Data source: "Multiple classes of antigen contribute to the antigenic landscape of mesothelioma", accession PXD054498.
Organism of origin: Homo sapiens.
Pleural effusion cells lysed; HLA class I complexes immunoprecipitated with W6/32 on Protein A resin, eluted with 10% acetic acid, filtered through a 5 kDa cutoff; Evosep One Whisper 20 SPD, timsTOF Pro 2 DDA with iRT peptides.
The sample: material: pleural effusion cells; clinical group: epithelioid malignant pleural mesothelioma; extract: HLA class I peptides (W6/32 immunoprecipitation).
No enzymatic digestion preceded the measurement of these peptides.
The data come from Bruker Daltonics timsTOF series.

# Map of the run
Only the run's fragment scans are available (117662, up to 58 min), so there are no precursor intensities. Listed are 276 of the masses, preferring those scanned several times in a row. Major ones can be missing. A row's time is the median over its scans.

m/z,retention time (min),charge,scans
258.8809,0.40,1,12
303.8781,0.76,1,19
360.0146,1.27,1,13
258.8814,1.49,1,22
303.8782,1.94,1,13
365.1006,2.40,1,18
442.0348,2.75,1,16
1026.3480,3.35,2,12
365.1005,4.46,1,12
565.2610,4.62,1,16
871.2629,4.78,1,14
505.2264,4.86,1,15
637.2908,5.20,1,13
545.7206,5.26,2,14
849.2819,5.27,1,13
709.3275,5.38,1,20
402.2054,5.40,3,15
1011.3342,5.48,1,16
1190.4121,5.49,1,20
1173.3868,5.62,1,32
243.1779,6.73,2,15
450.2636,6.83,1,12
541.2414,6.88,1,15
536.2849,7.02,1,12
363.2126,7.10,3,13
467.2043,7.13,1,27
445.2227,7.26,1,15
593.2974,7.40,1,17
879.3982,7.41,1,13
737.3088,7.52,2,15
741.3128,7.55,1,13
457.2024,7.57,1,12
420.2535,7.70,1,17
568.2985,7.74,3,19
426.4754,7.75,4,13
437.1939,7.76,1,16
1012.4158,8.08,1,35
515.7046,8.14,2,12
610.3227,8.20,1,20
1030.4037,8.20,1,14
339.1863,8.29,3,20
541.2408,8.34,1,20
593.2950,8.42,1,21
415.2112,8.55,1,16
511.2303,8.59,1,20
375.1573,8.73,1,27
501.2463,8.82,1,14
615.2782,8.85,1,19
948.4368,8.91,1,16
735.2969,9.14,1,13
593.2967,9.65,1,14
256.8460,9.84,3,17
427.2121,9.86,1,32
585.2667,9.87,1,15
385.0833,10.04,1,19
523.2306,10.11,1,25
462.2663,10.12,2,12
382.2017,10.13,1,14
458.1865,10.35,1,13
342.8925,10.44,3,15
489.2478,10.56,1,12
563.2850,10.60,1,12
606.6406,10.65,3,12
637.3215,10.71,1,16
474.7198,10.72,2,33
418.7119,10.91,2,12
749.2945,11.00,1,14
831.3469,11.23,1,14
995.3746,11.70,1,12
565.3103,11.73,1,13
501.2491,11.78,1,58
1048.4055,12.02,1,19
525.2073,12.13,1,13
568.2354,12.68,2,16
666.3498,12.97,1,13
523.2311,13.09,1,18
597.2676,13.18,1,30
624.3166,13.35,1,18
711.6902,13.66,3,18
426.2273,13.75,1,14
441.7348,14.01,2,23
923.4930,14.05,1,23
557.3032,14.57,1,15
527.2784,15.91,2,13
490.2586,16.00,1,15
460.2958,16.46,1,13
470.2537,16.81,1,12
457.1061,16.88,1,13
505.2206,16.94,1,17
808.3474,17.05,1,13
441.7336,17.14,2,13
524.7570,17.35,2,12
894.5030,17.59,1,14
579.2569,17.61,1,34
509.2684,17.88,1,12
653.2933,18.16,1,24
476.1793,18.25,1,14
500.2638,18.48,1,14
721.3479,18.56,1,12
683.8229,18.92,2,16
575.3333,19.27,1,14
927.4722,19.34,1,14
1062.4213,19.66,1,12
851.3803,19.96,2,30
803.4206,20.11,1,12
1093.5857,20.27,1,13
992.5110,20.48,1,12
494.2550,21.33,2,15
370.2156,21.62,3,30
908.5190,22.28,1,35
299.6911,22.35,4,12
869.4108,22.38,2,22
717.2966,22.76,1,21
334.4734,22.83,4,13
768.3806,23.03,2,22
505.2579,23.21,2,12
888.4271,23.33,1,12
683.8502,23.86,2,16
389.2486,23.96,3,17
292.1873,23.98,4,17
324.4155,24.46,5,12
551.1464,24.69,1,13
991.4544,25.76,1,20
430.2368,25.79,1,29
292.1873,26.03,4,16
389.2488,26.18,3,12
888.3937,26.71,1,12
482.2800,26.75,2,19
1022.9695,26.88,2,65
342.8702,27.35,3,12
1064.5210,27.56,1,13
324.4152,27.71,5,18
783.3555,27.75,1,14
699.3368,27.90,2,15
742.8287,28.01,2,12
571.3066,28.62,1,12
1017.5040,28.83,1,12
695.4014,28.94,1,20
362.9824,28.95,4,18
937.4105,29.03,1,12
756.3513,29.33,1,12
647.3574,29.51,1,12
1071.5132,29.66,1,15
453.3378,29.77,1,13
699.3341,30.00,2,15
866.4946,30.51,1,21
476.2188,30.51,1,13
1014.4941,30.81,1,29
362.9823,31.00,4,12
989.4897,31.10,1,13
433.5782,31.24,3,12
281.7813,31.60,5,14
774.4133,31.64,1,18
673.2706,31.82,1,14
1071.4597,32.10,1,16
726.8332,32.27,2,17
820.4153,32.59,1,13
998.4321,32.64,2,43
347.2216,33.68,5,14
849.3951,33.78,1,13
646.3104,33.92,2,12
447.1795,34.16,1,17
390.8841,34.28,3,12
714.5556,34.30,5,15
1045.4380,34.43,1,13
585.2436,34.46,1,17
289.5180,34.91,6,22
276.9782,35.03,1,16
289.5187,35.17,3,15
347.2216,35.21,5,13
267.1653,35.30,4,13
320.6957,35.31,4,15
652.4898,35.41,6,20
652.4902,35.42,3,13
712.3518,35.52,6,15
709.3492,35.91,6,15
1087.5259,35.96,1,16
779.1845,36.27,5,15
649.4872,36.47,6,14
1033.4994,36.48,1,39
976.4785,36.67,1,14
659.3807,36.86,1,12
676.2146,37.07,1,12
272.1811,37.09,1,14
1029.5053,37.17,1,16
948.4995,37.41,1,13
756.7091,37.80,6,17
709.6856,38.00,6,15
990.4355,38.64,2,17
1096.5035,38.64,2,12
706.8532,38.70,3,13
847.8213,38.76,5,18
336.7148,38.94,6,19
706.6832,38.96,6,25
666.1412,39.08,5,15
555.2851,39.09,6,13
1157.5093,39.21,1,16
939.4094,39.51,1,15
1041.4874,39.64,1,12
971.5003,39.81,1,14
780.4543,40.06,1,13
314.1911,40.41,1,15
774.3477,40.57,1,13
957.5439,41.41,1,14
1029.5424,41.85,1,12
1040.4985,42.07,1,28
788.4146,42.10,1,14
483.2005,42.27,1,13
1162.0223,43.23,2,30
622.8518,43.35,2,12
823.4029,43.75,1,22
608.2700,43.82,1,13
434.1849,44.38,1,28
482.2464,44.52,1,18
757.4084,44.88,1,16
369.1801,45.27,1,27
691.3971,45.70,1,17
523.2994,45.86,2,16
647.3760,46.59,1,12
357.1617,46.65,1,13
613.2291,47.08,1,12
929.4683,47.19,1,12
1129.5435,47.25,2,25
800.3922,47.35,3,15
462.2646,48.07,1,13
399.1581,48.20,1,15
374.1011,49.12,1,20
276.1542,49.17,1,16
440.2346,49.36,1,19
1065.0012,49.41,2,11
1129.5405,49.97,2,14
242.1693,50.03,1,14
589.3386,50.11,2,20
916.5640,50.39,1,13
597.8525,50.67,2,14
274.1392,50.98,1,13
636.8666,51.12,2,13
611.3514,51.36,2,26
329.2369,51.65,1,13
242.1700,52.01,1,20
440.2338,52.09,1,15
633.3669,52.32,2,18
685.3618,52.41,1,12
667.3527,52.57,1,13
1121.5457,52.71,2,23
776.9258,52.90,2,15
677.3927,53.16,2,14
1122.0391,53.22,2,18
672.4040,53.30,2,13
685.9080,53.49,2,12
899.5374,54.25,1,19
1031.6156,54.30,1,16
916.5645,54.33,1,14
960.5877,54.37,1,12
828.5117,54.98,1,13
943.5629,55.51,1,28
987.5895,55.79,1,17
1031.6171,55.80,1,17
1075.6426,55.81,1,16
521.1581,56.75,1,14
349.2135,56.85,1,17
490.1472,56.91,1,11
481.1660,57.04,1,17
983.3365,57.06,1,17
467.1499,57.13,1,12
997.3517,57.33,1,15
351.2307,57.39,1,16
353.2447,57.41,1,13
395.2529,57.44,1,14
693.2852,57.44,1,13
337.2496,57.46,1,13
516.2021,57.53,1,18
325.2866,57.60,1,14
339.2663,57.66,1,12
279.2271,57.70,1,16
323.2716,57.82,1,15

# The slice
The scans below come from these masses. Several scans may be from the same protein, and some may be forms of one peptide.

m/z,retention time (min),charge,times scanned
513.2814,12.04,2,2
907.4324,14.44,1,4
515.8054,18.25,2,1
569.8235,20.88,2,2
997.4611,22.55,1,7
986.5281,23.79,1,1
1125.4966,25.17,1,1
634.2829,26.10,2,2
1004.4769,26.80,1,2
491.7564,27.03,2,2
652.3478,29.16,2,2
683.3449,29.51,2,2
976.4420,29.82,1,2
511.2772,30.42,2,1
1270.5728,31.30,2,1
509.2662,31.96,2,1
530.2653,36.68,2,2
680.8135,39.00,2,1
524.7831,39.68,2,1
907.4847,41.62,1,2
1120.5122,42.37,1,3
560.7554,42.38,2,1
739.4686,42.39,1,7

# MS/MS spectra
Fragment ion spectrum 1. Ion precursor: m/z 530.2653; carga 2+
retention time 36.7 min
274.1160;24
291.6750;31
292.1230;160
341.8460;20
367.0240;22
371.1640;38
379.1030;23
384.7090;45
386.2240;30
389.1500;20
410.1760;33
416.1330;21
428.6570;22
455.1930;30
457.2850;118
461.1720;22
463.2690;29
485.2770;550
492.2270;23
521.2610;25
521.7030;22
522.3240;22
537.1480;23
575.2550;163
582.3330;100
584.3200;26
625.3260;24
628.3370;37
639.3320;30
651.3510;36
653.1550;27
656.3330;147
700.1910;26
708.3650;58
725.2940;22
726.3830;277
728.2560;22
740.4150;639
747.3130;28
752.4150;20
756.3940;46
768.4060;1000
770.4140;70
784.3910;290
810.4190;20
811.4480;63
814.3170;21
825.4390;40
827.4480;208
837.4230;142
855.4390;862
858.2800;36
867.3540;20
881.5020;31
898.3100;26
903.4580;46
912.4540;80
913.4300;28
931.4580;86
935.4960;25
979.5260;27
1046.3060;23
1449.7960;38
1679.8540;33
Top hit: RVASAPWSW 0.99
Fragment annotation:
274.1160	y2-H2O
291.6750	b6++
292.1230	y2
371.1640	int PWS
384.7090	b7++
457.2850	a5
485.2770	b5
521.2610	precursor-H2O++
575.2550	y4
582.3330	b6
740.4150	a7
768.4060	b7
827.4480	a8
837.4230	b8-H2O
855.4390	b8

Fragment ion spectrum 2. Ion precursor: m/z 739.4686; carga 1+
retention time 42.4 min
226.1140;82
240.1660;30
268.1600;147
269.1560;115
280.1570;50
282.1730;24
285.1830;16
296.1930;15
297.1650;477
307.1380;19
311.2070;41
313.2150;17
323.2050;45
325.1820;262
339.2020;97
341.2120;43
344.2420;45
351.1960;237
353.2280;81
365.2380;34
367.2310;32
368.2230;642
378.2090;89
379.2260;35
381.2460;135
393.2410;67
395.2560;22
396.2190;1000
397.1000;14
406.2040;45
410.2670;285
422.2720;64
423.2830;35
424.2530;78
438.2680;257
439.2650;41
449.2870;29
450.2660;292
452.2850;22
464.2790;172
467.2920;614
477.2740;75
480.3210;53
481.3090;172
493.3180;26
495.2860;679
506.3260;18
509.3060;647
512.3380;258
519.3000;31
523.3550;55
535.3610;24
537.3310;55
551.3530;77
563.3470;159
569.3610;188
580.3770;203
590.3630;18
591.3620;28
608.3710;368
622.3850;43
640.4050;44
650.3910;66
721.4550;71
Top hit: VAGPAVLL 0.90 / GLPAGVLI 0.05
Different peptides fit this precursor.
Fragment annotation (first sequence):
226.1140	int AGP
268.1600	int PAV
325.1820	b4
368.2230	a5
378.2090	b5-H2O
381.2460	int PAVL
396.2190	b5
467.2920	a6
477.2740	b6-H2O
495.2860	b6
512.3380	y5
569.3610	y6
580.3770	a7
590.3630	b7-H2O
608.3710	b7
640.4050	y7
721.4550	precursor-H2O

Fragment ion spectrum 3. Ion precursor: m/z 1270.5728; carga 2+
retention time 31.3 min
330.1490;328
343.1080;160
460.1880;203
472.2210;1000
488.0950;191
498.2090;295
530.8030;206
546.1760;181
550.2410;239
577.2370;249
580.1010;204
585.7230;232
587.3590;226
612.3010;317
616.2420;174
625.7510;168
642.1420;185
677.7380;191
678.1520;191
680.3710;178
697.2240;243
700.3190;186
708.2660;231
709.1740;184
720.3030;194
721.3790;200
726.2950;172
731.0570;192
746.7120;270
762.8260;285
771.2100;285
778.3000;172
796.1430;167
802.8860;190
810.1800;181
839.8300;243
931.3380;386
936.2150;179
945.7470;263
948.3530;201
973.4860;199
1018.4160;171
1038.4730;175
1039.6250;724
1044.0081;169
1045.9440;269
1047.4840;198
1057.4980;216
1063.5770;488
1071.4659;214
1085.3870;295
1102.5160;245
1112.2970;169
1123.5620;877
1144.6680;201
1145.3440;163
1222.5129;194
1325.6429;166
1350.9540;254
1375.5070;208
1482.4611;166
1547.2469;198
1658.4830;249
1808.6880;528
Top hit: unidentified

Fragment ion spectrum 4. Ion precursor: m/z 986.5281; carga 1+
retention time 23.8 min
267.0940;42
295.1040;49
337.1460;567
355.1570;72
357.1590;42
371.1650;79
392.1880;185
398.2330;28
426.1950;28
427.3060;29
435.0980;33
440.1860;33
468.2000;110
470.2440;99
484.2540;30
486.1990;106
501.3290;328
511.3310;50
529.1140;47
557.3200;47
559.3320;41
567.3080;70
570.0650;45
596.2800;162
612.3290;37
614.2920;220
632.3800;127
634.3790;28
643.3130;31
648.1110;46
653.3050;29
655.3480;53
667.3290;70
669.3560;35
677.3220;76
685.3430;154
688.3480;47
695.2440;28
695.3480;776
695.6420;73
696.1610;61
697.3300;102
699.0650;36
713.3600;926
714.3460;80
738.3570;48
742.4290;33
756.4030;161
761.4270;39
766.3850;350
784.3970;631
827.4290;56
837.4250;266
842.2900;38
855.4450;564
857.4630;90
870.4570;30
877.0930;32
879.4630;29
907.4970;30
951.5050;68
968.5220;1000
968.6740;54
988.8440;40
Top hit: EPQMKVAAL 0.99
Fragment annotation:
355.1570	b3
357.1590	int PQM
468.2000	b4-H2O
486.1990	b4
501.3290	y5
596.2800	b5-H2O
614.2920	b5
632.3800	y6
655.3480	int PQMKVA
695.3480	b6-H2O
713.3600	b6
756.4030	a7
766.3850	b7-H2O
784.3970	b7
827.4290	a8
837.4250	b8-H2O
855.4450	b8
857.4630	y8
968.5220	precursor-H2O

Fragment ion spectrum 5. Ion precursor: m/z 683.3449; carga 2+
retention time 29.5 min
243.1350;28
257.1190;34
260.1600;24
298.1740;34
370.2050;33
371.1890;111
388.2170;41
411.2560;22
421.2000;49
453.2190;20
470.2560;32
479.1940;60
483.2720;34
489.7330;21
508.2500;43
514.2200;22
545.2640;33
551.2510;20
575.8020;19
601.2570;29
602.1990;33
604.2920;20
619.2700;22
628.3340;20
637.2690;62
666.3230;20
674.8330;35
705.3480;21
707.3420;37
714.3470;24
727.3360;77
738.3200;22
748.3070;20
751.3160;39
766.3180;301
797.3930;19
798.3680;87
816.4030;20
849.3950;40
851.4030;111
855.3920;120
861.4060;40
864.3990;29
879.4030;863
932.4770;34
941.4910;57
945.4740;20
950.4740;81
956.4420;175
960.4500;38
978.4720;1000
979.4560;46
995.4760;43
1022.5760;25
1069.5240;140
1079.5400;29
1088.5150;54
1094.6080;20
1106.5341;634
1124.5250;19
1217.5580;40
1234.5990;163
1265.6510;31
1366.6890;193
Top hit: KEYSEELVQQL 0.99
Fragment annotation:
243.1350	y2-NH3
257.1190	int QQ
260.1600	y2
370.2050	y3-H2O
371.1890	y3-NH3
388.2170	y3
421.2000	b3
470.2560	y4-NH3
489.7330	b8++
508.2500	b4
545.2640	b9-NH3++
619.2700	b5-H2O
637.2690	b5
674.8330	precursor-NH3++
738.3200	a6
748.3070	b6-H2O
766.3180	b6
851.4030	a7
861.4060	b7-H2O
879.4030	b7
945.4740	y8
950.4740	a8
960.4500	b8-H2O
978.4720	b8
1088.5150	b9-H2O
1106.5341	b9
1217.5580	b10-NH3
1234.5990	b10

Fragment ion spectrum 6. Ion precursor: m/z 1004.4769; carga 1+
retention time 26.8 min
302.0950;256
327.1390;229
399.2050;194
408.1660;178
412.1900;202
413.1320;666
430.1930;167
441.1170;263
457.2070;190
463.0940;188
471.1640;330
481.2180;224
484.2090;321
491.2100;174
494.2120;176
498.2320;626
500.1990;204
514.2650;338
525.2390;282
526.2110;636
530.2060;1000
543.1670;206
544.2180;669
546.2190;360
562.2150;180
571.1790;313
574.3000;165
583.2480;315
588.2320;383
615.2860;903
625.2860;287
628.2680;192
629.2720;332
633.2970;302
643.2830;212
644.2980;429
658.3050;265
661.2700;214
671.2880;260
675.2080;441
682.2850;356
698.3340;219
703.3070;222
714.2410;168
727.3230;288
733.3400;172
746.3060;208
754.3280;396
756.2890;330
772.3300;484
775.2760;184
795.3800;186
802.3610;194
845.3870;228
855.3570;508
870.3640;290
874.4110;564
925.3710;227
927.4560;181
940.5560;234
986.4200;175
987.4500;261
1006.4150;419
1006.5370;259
Top hit: VEDEGIETL 0.90
Fragment annotation:
530.2060	b5
625.2860	b6-H2O
643.2830	b6
754.3280	b7-H2O
772.3300	b7
855.3570	b8-H2O
987.4500	precursor-NH3

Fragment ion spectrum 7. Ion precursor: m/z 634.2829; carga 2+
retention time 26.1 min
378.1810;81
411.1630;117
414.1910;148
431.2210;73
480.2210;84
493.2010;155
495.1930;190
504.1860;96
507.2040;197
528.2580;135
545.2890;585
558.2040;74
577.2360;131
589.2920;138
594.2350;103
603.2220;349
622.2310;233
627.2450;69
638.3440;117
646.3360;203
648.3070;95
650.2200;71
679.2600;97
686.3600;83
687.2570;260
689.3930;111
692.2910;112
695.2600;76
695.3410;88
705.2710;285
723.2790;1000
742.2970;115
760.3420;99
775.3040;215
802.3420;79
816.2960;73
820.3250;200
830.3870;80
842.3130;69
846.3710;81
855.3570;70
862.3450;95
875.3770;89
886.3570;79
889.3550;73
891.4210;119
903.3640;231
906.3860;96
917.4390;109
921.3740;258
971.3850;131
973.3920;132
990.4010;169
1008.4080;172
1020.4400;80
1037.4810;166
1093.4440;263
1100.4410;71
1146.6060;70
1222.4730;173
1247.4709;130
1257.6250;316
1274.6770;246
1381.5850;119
Top hit: TEFEDTPTSQL 0.99
Fragment annotation:
414.1910	int PTSQ
507.2040	b4
528.2580	y5-NH3
545.2890	y5
594.2350	a5
622.2310	b5
646.3360	y6
705.2710	b6-H2O
723.2790	b6
820.3250	b7
903.3640	b8-H2O
921.3740	b8
990.4010	b9-H2O
1008.4080	b9
1020.4400	y9-NH3
1037.4810	y9

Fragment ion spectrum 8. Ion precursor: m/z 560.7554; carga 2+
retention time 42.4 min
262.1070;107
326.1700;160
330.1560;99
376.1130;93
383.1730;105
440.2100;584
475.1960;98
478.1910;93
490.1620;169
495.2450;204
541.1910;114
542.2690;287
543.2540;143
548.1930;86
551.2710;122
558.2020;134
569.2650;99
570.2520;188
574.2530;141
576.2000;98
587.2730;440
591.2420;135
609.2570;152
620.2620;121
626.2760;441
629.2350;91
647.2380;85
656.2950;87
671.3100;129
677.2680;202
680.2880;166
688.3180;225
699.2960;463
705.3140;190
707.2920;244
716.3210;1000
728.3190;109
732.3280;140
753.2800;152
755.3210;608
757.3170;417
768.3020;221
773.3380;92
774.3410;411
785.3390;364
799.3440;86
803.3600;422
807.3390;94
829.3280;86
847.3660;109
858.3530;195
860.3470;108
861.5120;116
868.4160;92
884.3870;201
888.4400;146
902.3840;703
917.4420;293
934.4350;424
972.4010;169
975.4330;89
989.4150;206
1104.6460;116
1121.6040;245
Top hit: GEPLDNFESL 0.99
Fragment annotation:
326.1700	int PLD
330.1560	y3-H2O
440.2100	int PLDN
478.1910	int NFES
495.2450	y4
587.2730	int PLDNF
609.2570	b6-NH3
626.2760	b6
707.2920	y6-NH3
716.3210	int PLDNFE
755.3210	b7-H2O
773.3380	b7
884.3870	b8-H2O
902.3840	b8
917.4420	y8-NH3
934.4350	y8
972.4010	b9-NH3
989.4150	b9

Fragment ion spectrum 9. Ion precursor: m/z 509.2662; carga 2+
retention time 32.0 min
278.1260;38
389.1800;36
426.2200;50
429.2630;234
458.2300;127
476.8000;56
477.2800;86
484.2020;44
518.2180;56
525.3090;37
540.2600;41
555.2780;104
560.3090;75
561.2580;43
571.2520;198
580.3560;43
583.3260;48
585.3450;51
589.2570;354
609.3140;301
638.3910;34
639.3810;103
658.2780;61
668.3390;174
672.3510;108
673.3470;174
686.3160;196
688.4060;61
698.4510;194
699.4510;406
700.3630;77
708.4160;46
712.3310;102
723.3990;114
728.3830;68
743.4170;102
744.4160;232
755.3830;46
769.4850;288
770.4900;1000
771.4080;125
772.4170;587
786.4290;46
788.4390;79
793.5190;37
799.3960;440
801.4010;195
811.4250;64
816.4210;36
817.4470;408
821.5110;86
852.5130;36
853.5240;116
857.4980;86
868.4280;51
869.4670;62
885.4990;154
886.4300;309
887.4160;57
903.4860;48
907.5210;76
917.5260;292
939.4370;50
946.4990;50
Top hit: AEEKMPLSL 0.99
Fragment annotation:
389.1800	int EKM
429.2630	y4
458.2300	b4
518.2180	int EEKM
560.3090	y5
571.2520	b5-H2O
589.2570	b5
686.3160	b6
688.4060	y6
799.3960	b7
817.4470	y7
868.4280	b8-H2O
886.4300	b8
946.4990	y8
Apparently also in the isolation window: VM[Oxidation]APRTVLL, 2+, precursor 508.30. Ions: b6 672.3510, y6 698.4510, y7 769.4850, b7 771.4080

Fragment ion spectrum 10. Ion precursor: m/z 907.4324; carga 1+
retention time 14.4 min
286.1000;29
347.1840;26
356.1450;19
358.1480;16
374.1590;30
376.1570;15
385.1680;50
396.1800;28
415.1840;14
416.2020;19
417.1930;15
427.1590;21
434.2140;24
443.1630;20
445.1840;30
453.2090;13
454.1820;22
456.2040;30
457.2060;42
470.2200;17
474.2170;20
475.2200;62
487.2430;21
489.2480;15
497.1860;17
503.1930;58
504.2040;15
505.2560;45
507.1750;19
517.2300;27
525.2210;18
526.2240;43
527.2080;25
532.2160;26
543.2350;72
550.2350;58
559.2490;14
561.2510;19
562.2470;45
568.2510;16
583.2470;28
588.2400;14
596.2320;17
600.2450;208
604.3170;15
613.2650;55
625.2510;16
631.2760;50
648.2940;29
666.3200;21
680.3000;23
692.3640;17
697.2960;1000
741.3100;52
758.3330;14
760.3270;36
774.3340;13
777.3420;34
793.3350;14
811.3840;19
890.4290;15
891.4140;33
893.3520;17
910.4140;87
Top hit: SESVASSQL 0.90
Fragment annotation:
347.1840	y3
385.1680	b4-H2O
416.2020	y4-H2O
417.1930	y4-NH3
434.2140	y4
456.2040	b5-H2O
474.2170	b5
487.2430	y5-H2O
505.2560	y5
543.2350	b6-H2O
561.2510	b6
604.3170	y6
648.2940	b7
758.3330	b8-H2O
890.4290	precursor-NH3

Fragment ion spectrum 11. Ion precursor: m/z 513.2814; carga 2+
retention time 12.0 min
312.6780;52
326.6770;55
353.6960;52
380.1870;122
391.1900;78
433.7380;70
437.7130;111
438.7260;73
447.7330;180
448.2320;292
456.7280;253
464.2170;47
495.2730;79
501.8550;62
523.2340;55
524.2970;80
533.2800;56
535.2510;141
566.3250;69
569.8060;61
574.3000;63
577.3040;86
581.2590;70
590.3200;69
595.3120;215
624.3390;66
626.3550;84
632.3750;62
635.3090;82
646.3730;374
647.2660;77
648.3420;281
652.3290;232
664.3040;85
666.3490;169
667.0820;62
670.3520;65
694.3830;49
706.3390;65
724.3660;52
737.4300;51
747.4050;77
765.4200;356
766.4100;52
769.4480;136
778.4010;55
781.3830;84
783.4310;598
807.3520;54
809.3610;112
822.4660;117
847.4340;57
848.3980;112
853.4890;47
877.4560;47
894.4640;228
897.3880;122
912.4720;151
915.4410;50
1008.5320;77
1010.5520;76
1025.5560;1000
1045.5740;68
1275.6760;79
Top hit: IEHSKAVEI 0.99
Fragment annotation:
380.1870	b3
438.7260	b8-H2O++
447.7330	b8++
448.2320	y8-NH3++
577.3040	b5-H2O
595.3120	b5
646.3730	y6
648.3420	b6-H2O
666.3490	b6
737.4300	a7
747.4050	b7-H2O
765.4200	b7
766.4100	y7-NH3
783.4310	y7
894.4640	b8
912.4720	y8
1025.5560	precursor

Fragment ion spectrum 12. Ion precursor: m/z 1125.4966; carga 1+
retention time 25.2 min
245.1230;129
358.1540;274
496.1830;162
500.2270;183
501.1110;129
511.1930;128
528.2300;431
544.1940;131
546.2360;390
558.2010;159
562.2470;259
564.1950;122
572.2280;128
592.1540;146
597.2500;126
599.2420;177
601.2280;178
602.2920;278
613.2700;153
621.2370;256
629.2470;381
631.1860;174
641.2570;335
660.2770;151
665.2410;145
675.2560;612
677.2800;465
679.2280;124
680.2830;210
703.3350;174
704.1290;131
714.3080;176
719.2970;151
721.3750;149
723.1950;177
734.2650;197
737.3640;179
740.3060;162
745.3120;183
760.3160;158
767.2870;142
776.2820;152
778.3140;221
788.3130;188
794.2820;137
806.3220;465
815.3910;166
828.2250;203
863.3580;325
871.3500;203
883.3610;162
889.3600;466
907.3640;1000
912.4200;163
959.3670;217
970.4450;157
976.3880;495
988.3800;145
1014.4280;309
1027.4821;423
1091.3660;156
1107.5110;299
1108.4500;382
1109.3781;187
Top hit: LEDSTMETSL 0.95
Fragment annotation:
358.1540	b3
528.2300	b5-H2O
546.2360	b5
562.2470	y5-H2O
677.2800	b6
778.3140	a7
788.3130	b7-H2O
806.3220	b7
883.3610	y8
889.3600	b8-H2O
907.3640	b8
976.3880	b9-H2O
1107.5110	precursor-H2O
1108.4500	precursor-NH3

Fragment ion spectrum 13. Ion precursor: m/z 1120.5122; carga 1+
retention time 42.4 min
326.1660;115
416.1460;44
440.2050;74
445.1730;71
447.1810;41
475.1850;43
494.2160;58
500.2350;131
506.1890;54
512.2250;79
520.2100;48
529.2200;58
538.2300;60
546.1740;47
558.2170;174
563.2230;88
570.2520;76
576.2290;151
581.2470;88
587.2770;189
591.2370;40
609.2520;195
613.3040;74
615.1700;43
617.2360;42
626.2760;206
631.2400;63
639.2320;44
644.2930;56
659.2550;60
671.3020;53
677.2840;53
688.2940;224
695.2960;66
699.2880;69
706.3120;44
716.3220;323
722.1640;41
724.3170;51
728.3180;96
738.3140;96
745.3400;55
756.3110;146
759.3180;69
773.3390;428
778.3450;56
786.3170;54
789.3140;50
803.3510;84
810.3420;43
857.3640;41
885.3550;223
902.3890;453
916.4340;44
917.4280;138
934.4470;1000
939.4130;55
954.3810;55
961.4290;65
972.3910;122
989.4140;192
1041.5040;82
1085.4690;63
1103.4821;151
Same neutral mass as scan 8, in a different charge state and at about the same time. The peaks in common include scan 8's b6, b7, b8, b9 and y8.
Top hit: GEPLDNFESL 0.99
Fragment annotation:
326.1660	int PLD
440.2050	int PLDN
494.2160	b5-H2O
506.1890	int DNFE
512.2250	b5
587.2770	int PLDNF
609.2520	b6-NH3
626.2760	b6
706.3120	y6-H2O
716.3220	int PLDNFE
724.3170	y6
745.3400	a7
756.3110	b7-NH3
773.3390	b7
885.3550	b8-NH3
902.3890	b8
916.4340	y8-H2O
917.4280	y8-NH3
934.4470	y8
961.4290	a9
972.3910	b9-NH3
989.4140	b9
1103.4821	precursor-NH3

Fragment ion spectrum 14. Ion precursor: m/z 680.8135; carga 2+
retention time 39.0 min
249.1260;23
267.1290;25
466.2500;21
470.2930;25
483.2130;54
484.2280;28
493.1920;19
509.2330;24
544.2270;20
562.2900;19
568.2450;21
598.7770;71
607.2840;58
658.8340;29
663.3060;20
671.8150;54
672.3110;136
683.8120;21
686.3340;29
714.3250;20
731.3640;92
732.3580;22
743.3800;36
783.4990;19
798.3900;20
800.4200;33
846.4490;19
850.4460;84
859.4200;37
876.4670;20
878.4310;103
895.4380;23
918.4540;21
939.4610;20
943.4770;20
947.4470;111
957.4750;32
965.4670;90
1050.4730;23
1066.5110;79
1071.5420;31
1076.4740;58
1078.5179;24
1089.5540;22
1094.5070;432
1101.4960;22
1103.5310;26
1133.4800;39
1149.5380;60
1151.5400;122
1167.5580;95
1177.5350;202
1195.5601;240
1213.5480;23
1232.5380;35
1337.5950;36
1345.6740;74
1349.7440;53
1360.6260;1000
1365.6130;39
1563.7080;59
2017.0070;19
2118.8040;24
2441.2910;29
Top hit: KMREWFSETF 0.99
Fragment annotation:
249.1260	y2-H2O
483.2130	y4
671.8150	precursor-H2O++
672.3110	precursor-NH3++
731.3640	b5
732.3580	b5 iso1
850.4460	a6
878.4310	b6
947.4470	b7-H2O
965.4670	b7
1066.5110	a8
1094.5070	b8
1101.4960	y8
1167.5580	a9
1177.5350	b9-H2O
1195.5601	b9
1232.5380	y9
1360.6260	precursor

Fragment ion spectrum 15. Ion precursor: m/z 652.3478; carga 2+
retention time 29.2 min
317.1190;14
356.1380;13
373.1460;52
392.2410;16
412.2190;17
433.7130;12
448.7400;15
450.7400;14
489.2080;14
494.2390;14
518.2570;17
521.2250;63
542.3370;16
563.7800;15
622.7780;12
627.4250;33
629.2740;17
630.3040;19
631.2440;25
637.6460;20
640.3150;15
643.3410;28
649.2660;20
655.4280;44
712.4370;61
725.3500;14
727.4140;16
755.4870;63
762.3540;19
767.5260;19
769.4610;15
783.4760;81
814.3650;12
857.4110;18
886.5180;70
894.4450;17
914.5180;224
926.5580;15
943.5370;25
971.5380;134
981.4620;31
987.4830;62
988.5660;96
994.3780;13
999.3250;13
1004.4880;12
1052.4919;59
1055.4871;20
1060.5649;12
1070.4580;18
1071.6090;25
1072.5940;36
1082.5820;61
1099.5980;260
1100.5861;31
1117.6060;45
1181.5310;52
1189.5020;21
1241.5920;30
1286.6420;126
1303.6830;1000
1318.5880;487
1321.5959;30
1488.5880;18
Top hit: RVKSALGAMGQW 0.99
Fragment annotation:
373.1460	y3-NH3
392.2410	b8++
542.3370	b5
627.4250	a6
643.3410	precursor-H2O++
649.2660	y6
655.4280	b6
712.4370	b7
755.4870	a8
762.3540	y7
783.4760	b8
886.5180	a9
914.5180	b9
943.5370	a10
971.5380	b10
1071.6090	a11
1082.5820	b11-NH3
1099.5980	b11
1100.5861	b11 iso1
1303.6830	precursor

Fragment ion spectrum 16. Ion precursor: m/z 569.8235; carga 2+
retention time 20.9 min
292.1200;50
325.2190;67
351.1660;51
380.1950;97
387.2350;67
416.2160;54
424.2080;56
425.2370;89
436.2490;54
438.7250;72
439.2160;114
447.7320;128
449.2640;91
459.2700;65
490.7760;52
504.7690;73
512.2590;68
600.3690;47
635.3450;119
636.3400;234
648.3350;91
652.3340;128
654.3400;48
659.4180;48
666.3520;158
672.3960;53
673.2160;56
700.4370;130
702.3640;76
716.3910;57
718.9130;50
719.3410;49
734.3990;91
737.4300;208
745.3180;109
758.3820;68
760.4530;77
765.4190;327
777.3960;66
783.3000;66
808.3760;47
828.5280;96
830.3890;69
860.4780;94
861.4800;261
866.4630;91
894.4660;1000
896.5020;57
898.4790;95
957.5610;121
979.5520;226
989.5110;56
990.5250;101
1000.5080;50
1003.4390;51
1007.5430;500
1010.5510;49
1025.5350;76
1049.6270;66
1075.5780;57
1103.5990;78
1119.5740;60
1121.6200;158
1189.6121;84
Against scan 11, the neutral mass is about 113.08 Da heavier. Recurring here: that scan's b3, b6, b7, b8 and b8++. Moved by the same mass: that scan's y7 to 896.5020 (y8 here), y8 to 1025.5350 (y9 here).
Top hit: IEHSKAVEIL 0.99
Fragment annotation:
380.1950	b3
438.7250	b8-H2O++
439.2160	b8-NH3++
447.7320	b8++
504.7690	y9-NH3++
648.3350	b6-H2O
666.3520	b6
737.4300	a7
765.4190	b7
866.4630	a8
894.4660	b8
896.5020	y8
979.5520	a9
989.5110	b9-H2O
990.5250	b9-NH3
1007.5430	b9
1025.5350	y9
Apparently also in the isolation window: KLYVPVKEY, 2+, precursor 569.82. Ions: b6 700.4370, y6 734.3990, b7 828.5280, b8 957.5610, y8 1010.5510

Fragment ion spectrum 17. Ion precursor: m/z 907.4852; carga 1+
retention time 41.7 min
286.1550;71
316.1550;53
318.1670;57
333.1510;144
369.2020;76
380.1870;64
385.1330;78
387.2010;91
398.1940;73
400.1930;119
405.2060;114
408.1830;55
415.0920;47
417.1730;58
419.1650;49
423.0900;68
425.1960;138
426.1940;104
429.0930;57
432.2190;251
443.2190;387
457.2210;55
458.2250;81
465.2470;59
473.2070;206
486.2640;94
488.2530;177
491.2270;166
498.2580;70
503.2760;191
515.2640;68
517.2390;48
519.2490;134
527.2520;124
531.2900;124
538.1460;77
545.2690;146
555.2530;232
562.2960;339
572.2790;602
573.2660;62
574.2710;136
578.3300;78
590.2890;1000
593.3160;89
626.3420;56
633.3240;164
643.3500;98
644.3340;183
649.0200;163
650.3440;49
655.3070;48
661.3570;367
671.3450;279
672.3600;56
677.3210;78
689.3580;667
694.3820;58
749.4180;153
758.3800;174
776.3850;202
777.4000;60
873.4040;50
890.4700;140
Top hit: SAVGQFVSL 0.99
Fragment annotation:
333.1510	int GQF
426.1940	b5-NH3
432.2190	int VGQF
443.2190	b5
562.2960	a6
572.2790	b6-H2O
573.2660	b6-NH3
590.2890	b6
593.3160	y5
633.3240	y6-NH3
650.3440	y6
661.3570	a7
671.3450	b7-H2O
672.3600	b7-H2O iso1
689.3580	b7
749.4180	y7
758.3800	b8-H2O
776.3850	b8
777.4000	b8 iso1
890.4700	precursor-NH3

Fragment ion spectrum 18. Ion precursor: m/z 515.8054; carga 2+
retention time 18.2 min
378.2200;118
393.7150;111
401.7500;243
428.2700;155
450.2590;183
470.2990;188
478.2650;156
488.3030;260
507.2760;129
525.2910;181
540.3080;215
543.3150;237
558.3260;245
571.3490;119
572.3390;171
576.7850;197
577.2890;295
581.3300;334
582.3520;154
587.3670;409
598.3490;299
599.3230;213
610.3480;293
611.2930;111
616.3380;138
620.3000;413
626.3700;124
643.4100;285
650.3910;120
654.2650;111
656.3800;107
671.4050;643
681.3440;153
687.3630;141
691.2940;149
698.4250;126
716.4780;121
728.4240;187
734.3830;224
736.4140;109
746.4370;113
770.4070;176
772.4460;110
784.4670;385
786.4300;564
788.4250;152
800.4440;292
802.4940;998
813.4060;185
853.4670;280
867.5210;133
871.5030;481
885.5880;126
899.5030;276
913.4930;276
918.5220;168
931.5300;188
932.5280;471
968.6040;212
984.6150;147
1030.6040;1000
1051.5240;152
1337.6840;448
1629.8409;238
Top hit: VESKVKDIL 0.99
Fragment annotation:
393.7150	b7++
401.7500	y7++
450.2590	b8++
470.2990	y4-H2O
488.3030	y4
525.2910	b5-H2O
543.3150	b5
587.3670	y5
643.4100	a6
671.4050	b6
698.4250	y6-NH3
784.4670	y7-H2O
786.4300	b7
802.4940	y7
871.5030	a8
899.5030	b8
931.5300	y8
1030.6040	precursor

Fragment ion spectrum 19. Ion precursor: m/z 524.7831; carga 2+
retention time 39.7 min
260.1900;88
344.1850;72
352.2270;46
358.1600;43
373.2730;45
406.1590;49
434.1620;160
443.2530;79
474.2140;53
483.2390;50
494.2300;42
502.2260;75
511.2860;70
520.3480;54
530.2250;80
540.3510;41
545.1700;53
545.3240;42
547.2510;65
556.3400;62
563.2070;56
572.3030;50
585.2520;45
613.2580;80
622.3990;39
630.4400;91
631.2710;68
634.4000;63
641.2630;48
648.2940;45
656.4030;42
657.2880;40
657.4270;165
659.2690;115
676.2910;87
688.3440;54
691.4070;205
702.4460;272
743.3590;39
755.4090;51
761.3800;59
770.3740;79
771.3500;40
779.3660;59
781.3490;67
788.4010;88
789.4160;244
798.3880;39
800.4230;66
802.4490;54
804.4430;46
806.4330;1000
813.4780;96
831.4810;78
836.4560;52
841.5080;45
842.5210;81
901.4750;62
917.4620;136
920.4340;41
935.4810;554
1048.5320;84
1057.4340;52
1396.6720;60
Top hit: LEDGNFLKL 0.99
Fragment annotation:
260.1900	y2
358.1600	b3
373.2730	y3
434.1620	int DGNF
520.3480	y4
634.4000	y5
648.2940	a6
659.2690	b6-NH3
676.2910	b6
691.4070	y6
771.3500	b7-H2O
789.4160	y7-NH3
806.4330	y7
917.4620	b8
935.4810	y8

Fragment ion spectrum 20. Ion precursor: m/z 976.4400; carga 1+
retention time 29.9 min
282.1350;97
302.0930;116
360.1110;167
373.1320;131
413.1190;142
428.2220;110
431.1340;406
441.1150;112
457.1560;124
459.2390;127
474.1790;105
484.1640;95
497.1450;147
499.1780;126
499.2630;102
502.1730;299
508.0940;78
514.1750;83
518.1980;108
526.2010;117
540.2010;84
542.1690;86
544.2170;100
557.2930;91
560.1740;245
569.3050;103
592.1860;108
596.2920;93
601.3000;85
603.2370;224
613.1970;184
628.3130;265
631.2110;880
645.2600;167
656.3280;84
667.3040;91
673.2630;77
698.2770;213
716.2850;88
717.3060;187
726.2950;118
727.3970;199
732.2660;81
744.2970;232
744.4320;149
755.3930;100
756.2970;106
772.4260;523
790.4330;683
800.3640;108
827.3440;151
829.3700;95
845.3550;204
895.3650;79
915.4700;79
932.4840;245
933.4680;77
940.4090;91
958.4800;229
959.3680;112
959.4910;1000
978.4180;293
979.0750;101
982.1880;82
Top hit: AEDDAELTL 0.99
Fragment annotation:
302.0930	int DDA
413.1190	b4-H2O
431.1340	b4
474.1790	a5
484.1640	b5-H2O
502.1730	b5
613.1970	b6-H2O
631.2110	b6
726.2950	b7-H2O
744.2970	b7
827.3440	b8-H2O
845.3550	b8

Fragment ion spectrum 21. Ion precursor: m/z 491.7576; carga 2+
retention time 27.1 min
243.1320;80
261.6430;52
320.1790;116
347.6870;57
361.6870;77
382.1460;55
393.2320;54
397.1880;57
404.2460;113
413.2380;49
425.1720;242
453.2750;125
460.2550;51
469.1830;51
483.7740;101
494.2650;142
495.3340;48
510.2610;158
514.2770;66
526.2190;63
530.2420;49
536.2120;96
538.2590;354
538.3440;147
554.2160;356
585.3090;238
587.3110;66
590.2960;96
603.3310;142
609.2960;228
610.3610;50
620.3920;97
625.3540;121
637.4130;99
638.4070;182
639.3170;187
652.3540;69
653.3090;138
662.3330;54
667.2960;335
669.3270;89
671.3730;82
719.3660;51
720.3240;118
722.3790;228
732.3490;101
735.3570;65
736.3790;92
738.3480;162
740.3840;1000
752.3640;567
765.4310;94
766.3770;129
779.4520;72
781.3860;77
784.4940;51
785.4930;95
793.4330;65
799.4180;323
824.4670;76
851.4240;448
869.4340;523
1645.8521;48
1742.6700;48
Top hit: LEDATHIAL 0.98
Fragment annotation:
243.1320	b2
361.6870	y7-H2O++
425.1720	int DATH
453.2750	y4
530.2420	b5
625.3540	y6
667.2960	b6
722.3790	y7-H2O
740.3840	y7
851.4240	b8
869.4340	y8

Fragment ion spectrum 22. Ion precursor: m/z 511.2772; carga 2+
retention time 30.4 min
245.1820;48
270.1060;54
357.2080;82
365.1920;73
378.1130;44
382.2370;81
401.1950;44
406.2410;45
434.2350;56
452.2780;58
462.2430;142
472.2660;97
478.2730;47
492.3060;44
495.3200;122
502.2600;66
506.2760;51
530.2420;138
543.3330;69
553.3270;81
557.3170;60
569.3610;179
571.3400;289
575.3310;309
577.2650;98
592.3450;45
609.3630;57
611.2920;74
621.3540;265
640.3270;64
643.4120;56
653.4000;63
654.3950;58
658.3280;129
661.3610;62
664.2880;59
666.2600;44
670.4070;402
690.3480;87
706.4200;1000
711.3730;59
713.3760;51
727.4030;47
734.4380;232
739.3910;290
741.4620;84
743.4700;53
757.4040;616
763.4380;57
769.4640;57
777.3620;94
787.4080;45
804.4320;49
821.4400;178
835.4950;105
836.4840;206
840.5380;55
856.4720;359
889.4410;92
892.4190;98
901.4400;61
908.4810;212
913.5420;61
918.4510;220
Top hit: GETIEKVVF 0.99
Fragment annotation:
270.1060	b3-H2O
357.2080	int EKV
401.1950	b4
472.2660	int TIEK
492.3060	y4
530.2420	b5
621.3540	y5
640.3270	b6-H2O
658.3280	b6
734.4380	y6
739.3910	b7-H2O
757.4040	b7
835.4950	y7
856.4720	b8

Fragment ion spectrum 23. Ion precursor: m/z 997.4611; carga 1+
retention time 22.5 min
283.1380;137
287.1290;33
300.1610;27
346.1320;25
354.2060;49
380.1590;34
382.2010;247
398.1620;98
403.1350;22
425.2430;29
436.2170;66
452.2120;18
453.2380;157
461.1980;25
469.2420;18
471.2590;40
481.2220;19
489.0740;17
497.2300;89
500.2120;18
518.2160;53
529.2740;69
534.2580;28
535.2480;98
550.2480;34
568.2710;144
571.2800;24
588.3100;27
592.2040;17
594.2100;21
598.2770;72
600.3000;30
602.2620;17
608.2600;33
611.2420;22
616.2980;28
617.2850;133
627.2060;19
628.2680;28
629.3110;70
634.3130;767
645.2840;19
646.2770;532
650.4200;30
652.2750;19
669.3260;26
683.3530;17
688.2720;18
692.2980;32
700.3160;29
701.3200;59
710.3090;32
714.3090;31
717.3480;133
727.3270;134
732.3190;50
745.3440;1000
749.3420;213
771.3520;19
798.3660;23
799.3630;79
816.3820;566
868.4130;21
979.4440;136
Top hit: FTDPGQVAY 0.99
Fragment annotation:
283.1380	int PGQ
382.2010	int PGQV
398.1620	int DPGQ
453.2380	int PGQVA
461.1980	b4
500.2120	b5-H2O
518.2160	b5
617.2850	y6-NH3
628.2680	b6-H2O
634.3130	y6
646.2770	b6
717.3480	a7
727.3270	b7-H2O
732.3190	y7-NH3
745.3440	b7
749.3420	y7
798.3660	b8-H2O
816.3820	b8
979.4440	precursor-H2O

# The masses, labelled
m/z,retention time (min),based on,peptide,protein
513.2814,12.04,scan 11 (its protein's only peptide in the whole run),IEHSKAVEI,PDZD11 (rests on one peptide)
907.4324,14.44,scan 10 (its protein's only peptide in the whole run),SESVASSQL,ZFAND6 (rests on one peptide)
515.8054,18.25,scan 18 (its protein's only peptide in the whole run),VESKVKDIL,FAM98B (rests on one peptide)
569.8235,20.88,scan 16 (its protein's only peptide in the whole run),IEHSKAVEIL,PDZD11 (rests on one peptide)
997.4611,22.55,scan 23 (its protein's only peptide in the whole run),FTDPGQVAY,PRDM10 (rests on one peptide)
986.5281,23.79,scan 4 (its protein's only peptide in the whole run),EPQMKVAAL,SECTM1 (rests on one peptide)
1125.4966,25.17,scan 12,LEDSTMETSL,SLC7A4
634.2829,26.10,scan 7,TEFEDTPTSQL,BRF1
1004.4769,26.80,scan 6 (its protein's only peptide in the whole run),VEDEGIETL,ZNF131 (rests on one peptide)
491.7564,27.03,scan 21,LEDATHIAL,GDAP2
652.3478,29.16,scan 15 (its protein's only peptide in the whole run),RVKSALGAMGQW,DPCD (rests on one peptide)
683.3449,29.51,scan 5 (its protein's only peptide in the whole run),KEYSEELVQQL,FEZ2 (rests on one peptide)
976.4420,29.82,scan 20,AEDDAELTL,IFT57
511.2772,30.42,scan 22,GETIEKVVF,GDAP2
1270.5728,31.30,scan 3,unlabelled,-
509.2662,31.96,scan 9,AEEKMPLSL,RIPOR2
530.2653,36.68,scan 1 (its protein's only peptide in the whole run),RVASAPWSW,TAP2 (rests on one peptide)
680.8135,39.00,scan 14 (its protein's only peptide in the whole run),KMREWFSETF,APOC1 (rests on one peptide)
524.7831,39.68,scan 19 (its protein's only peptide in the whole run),LEDGNFLKL,NT5DC1 (rests on one peptide)
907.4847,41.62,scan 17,SAVGQFVSL,BRF1
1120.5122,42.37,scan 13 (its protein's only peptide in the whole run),GEPLDNFESL,GMNN (rests on one peptide)
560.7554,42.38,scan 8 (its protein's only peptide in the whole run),GEPLDNFESL,GMNN (rests on one peptide)
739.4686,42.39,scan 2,VAGPAVLL,SLC7A4

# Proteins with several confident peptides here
- Scans 2 and 12: 2 peptides of Cationic amino acid transporter 4 (SLC7A4, O43246). These scans cover residues 24-33 and 66-73 of its 635 residues.
- Scans 7 and 17: 2 peptides of Transcription factor IIIB 90 kDa subunit (BRF1, Q92994). These scans cover residues 52-60 and 265-275 of its 677 residues.
- Scans 11 and 16: 2 peptides of PDZ domain-containing protein 11 (PDZD11, Q5EBL8). These scans cover residues 105-114 of its 140 residues.
- Scans 21 and 22: 2 peptides of Ganglioside-induced differentiation-associated protein 2 (GDAP2, Q9NXN4). These scans cover residues 178-186 and 197-205 of its 497 residues.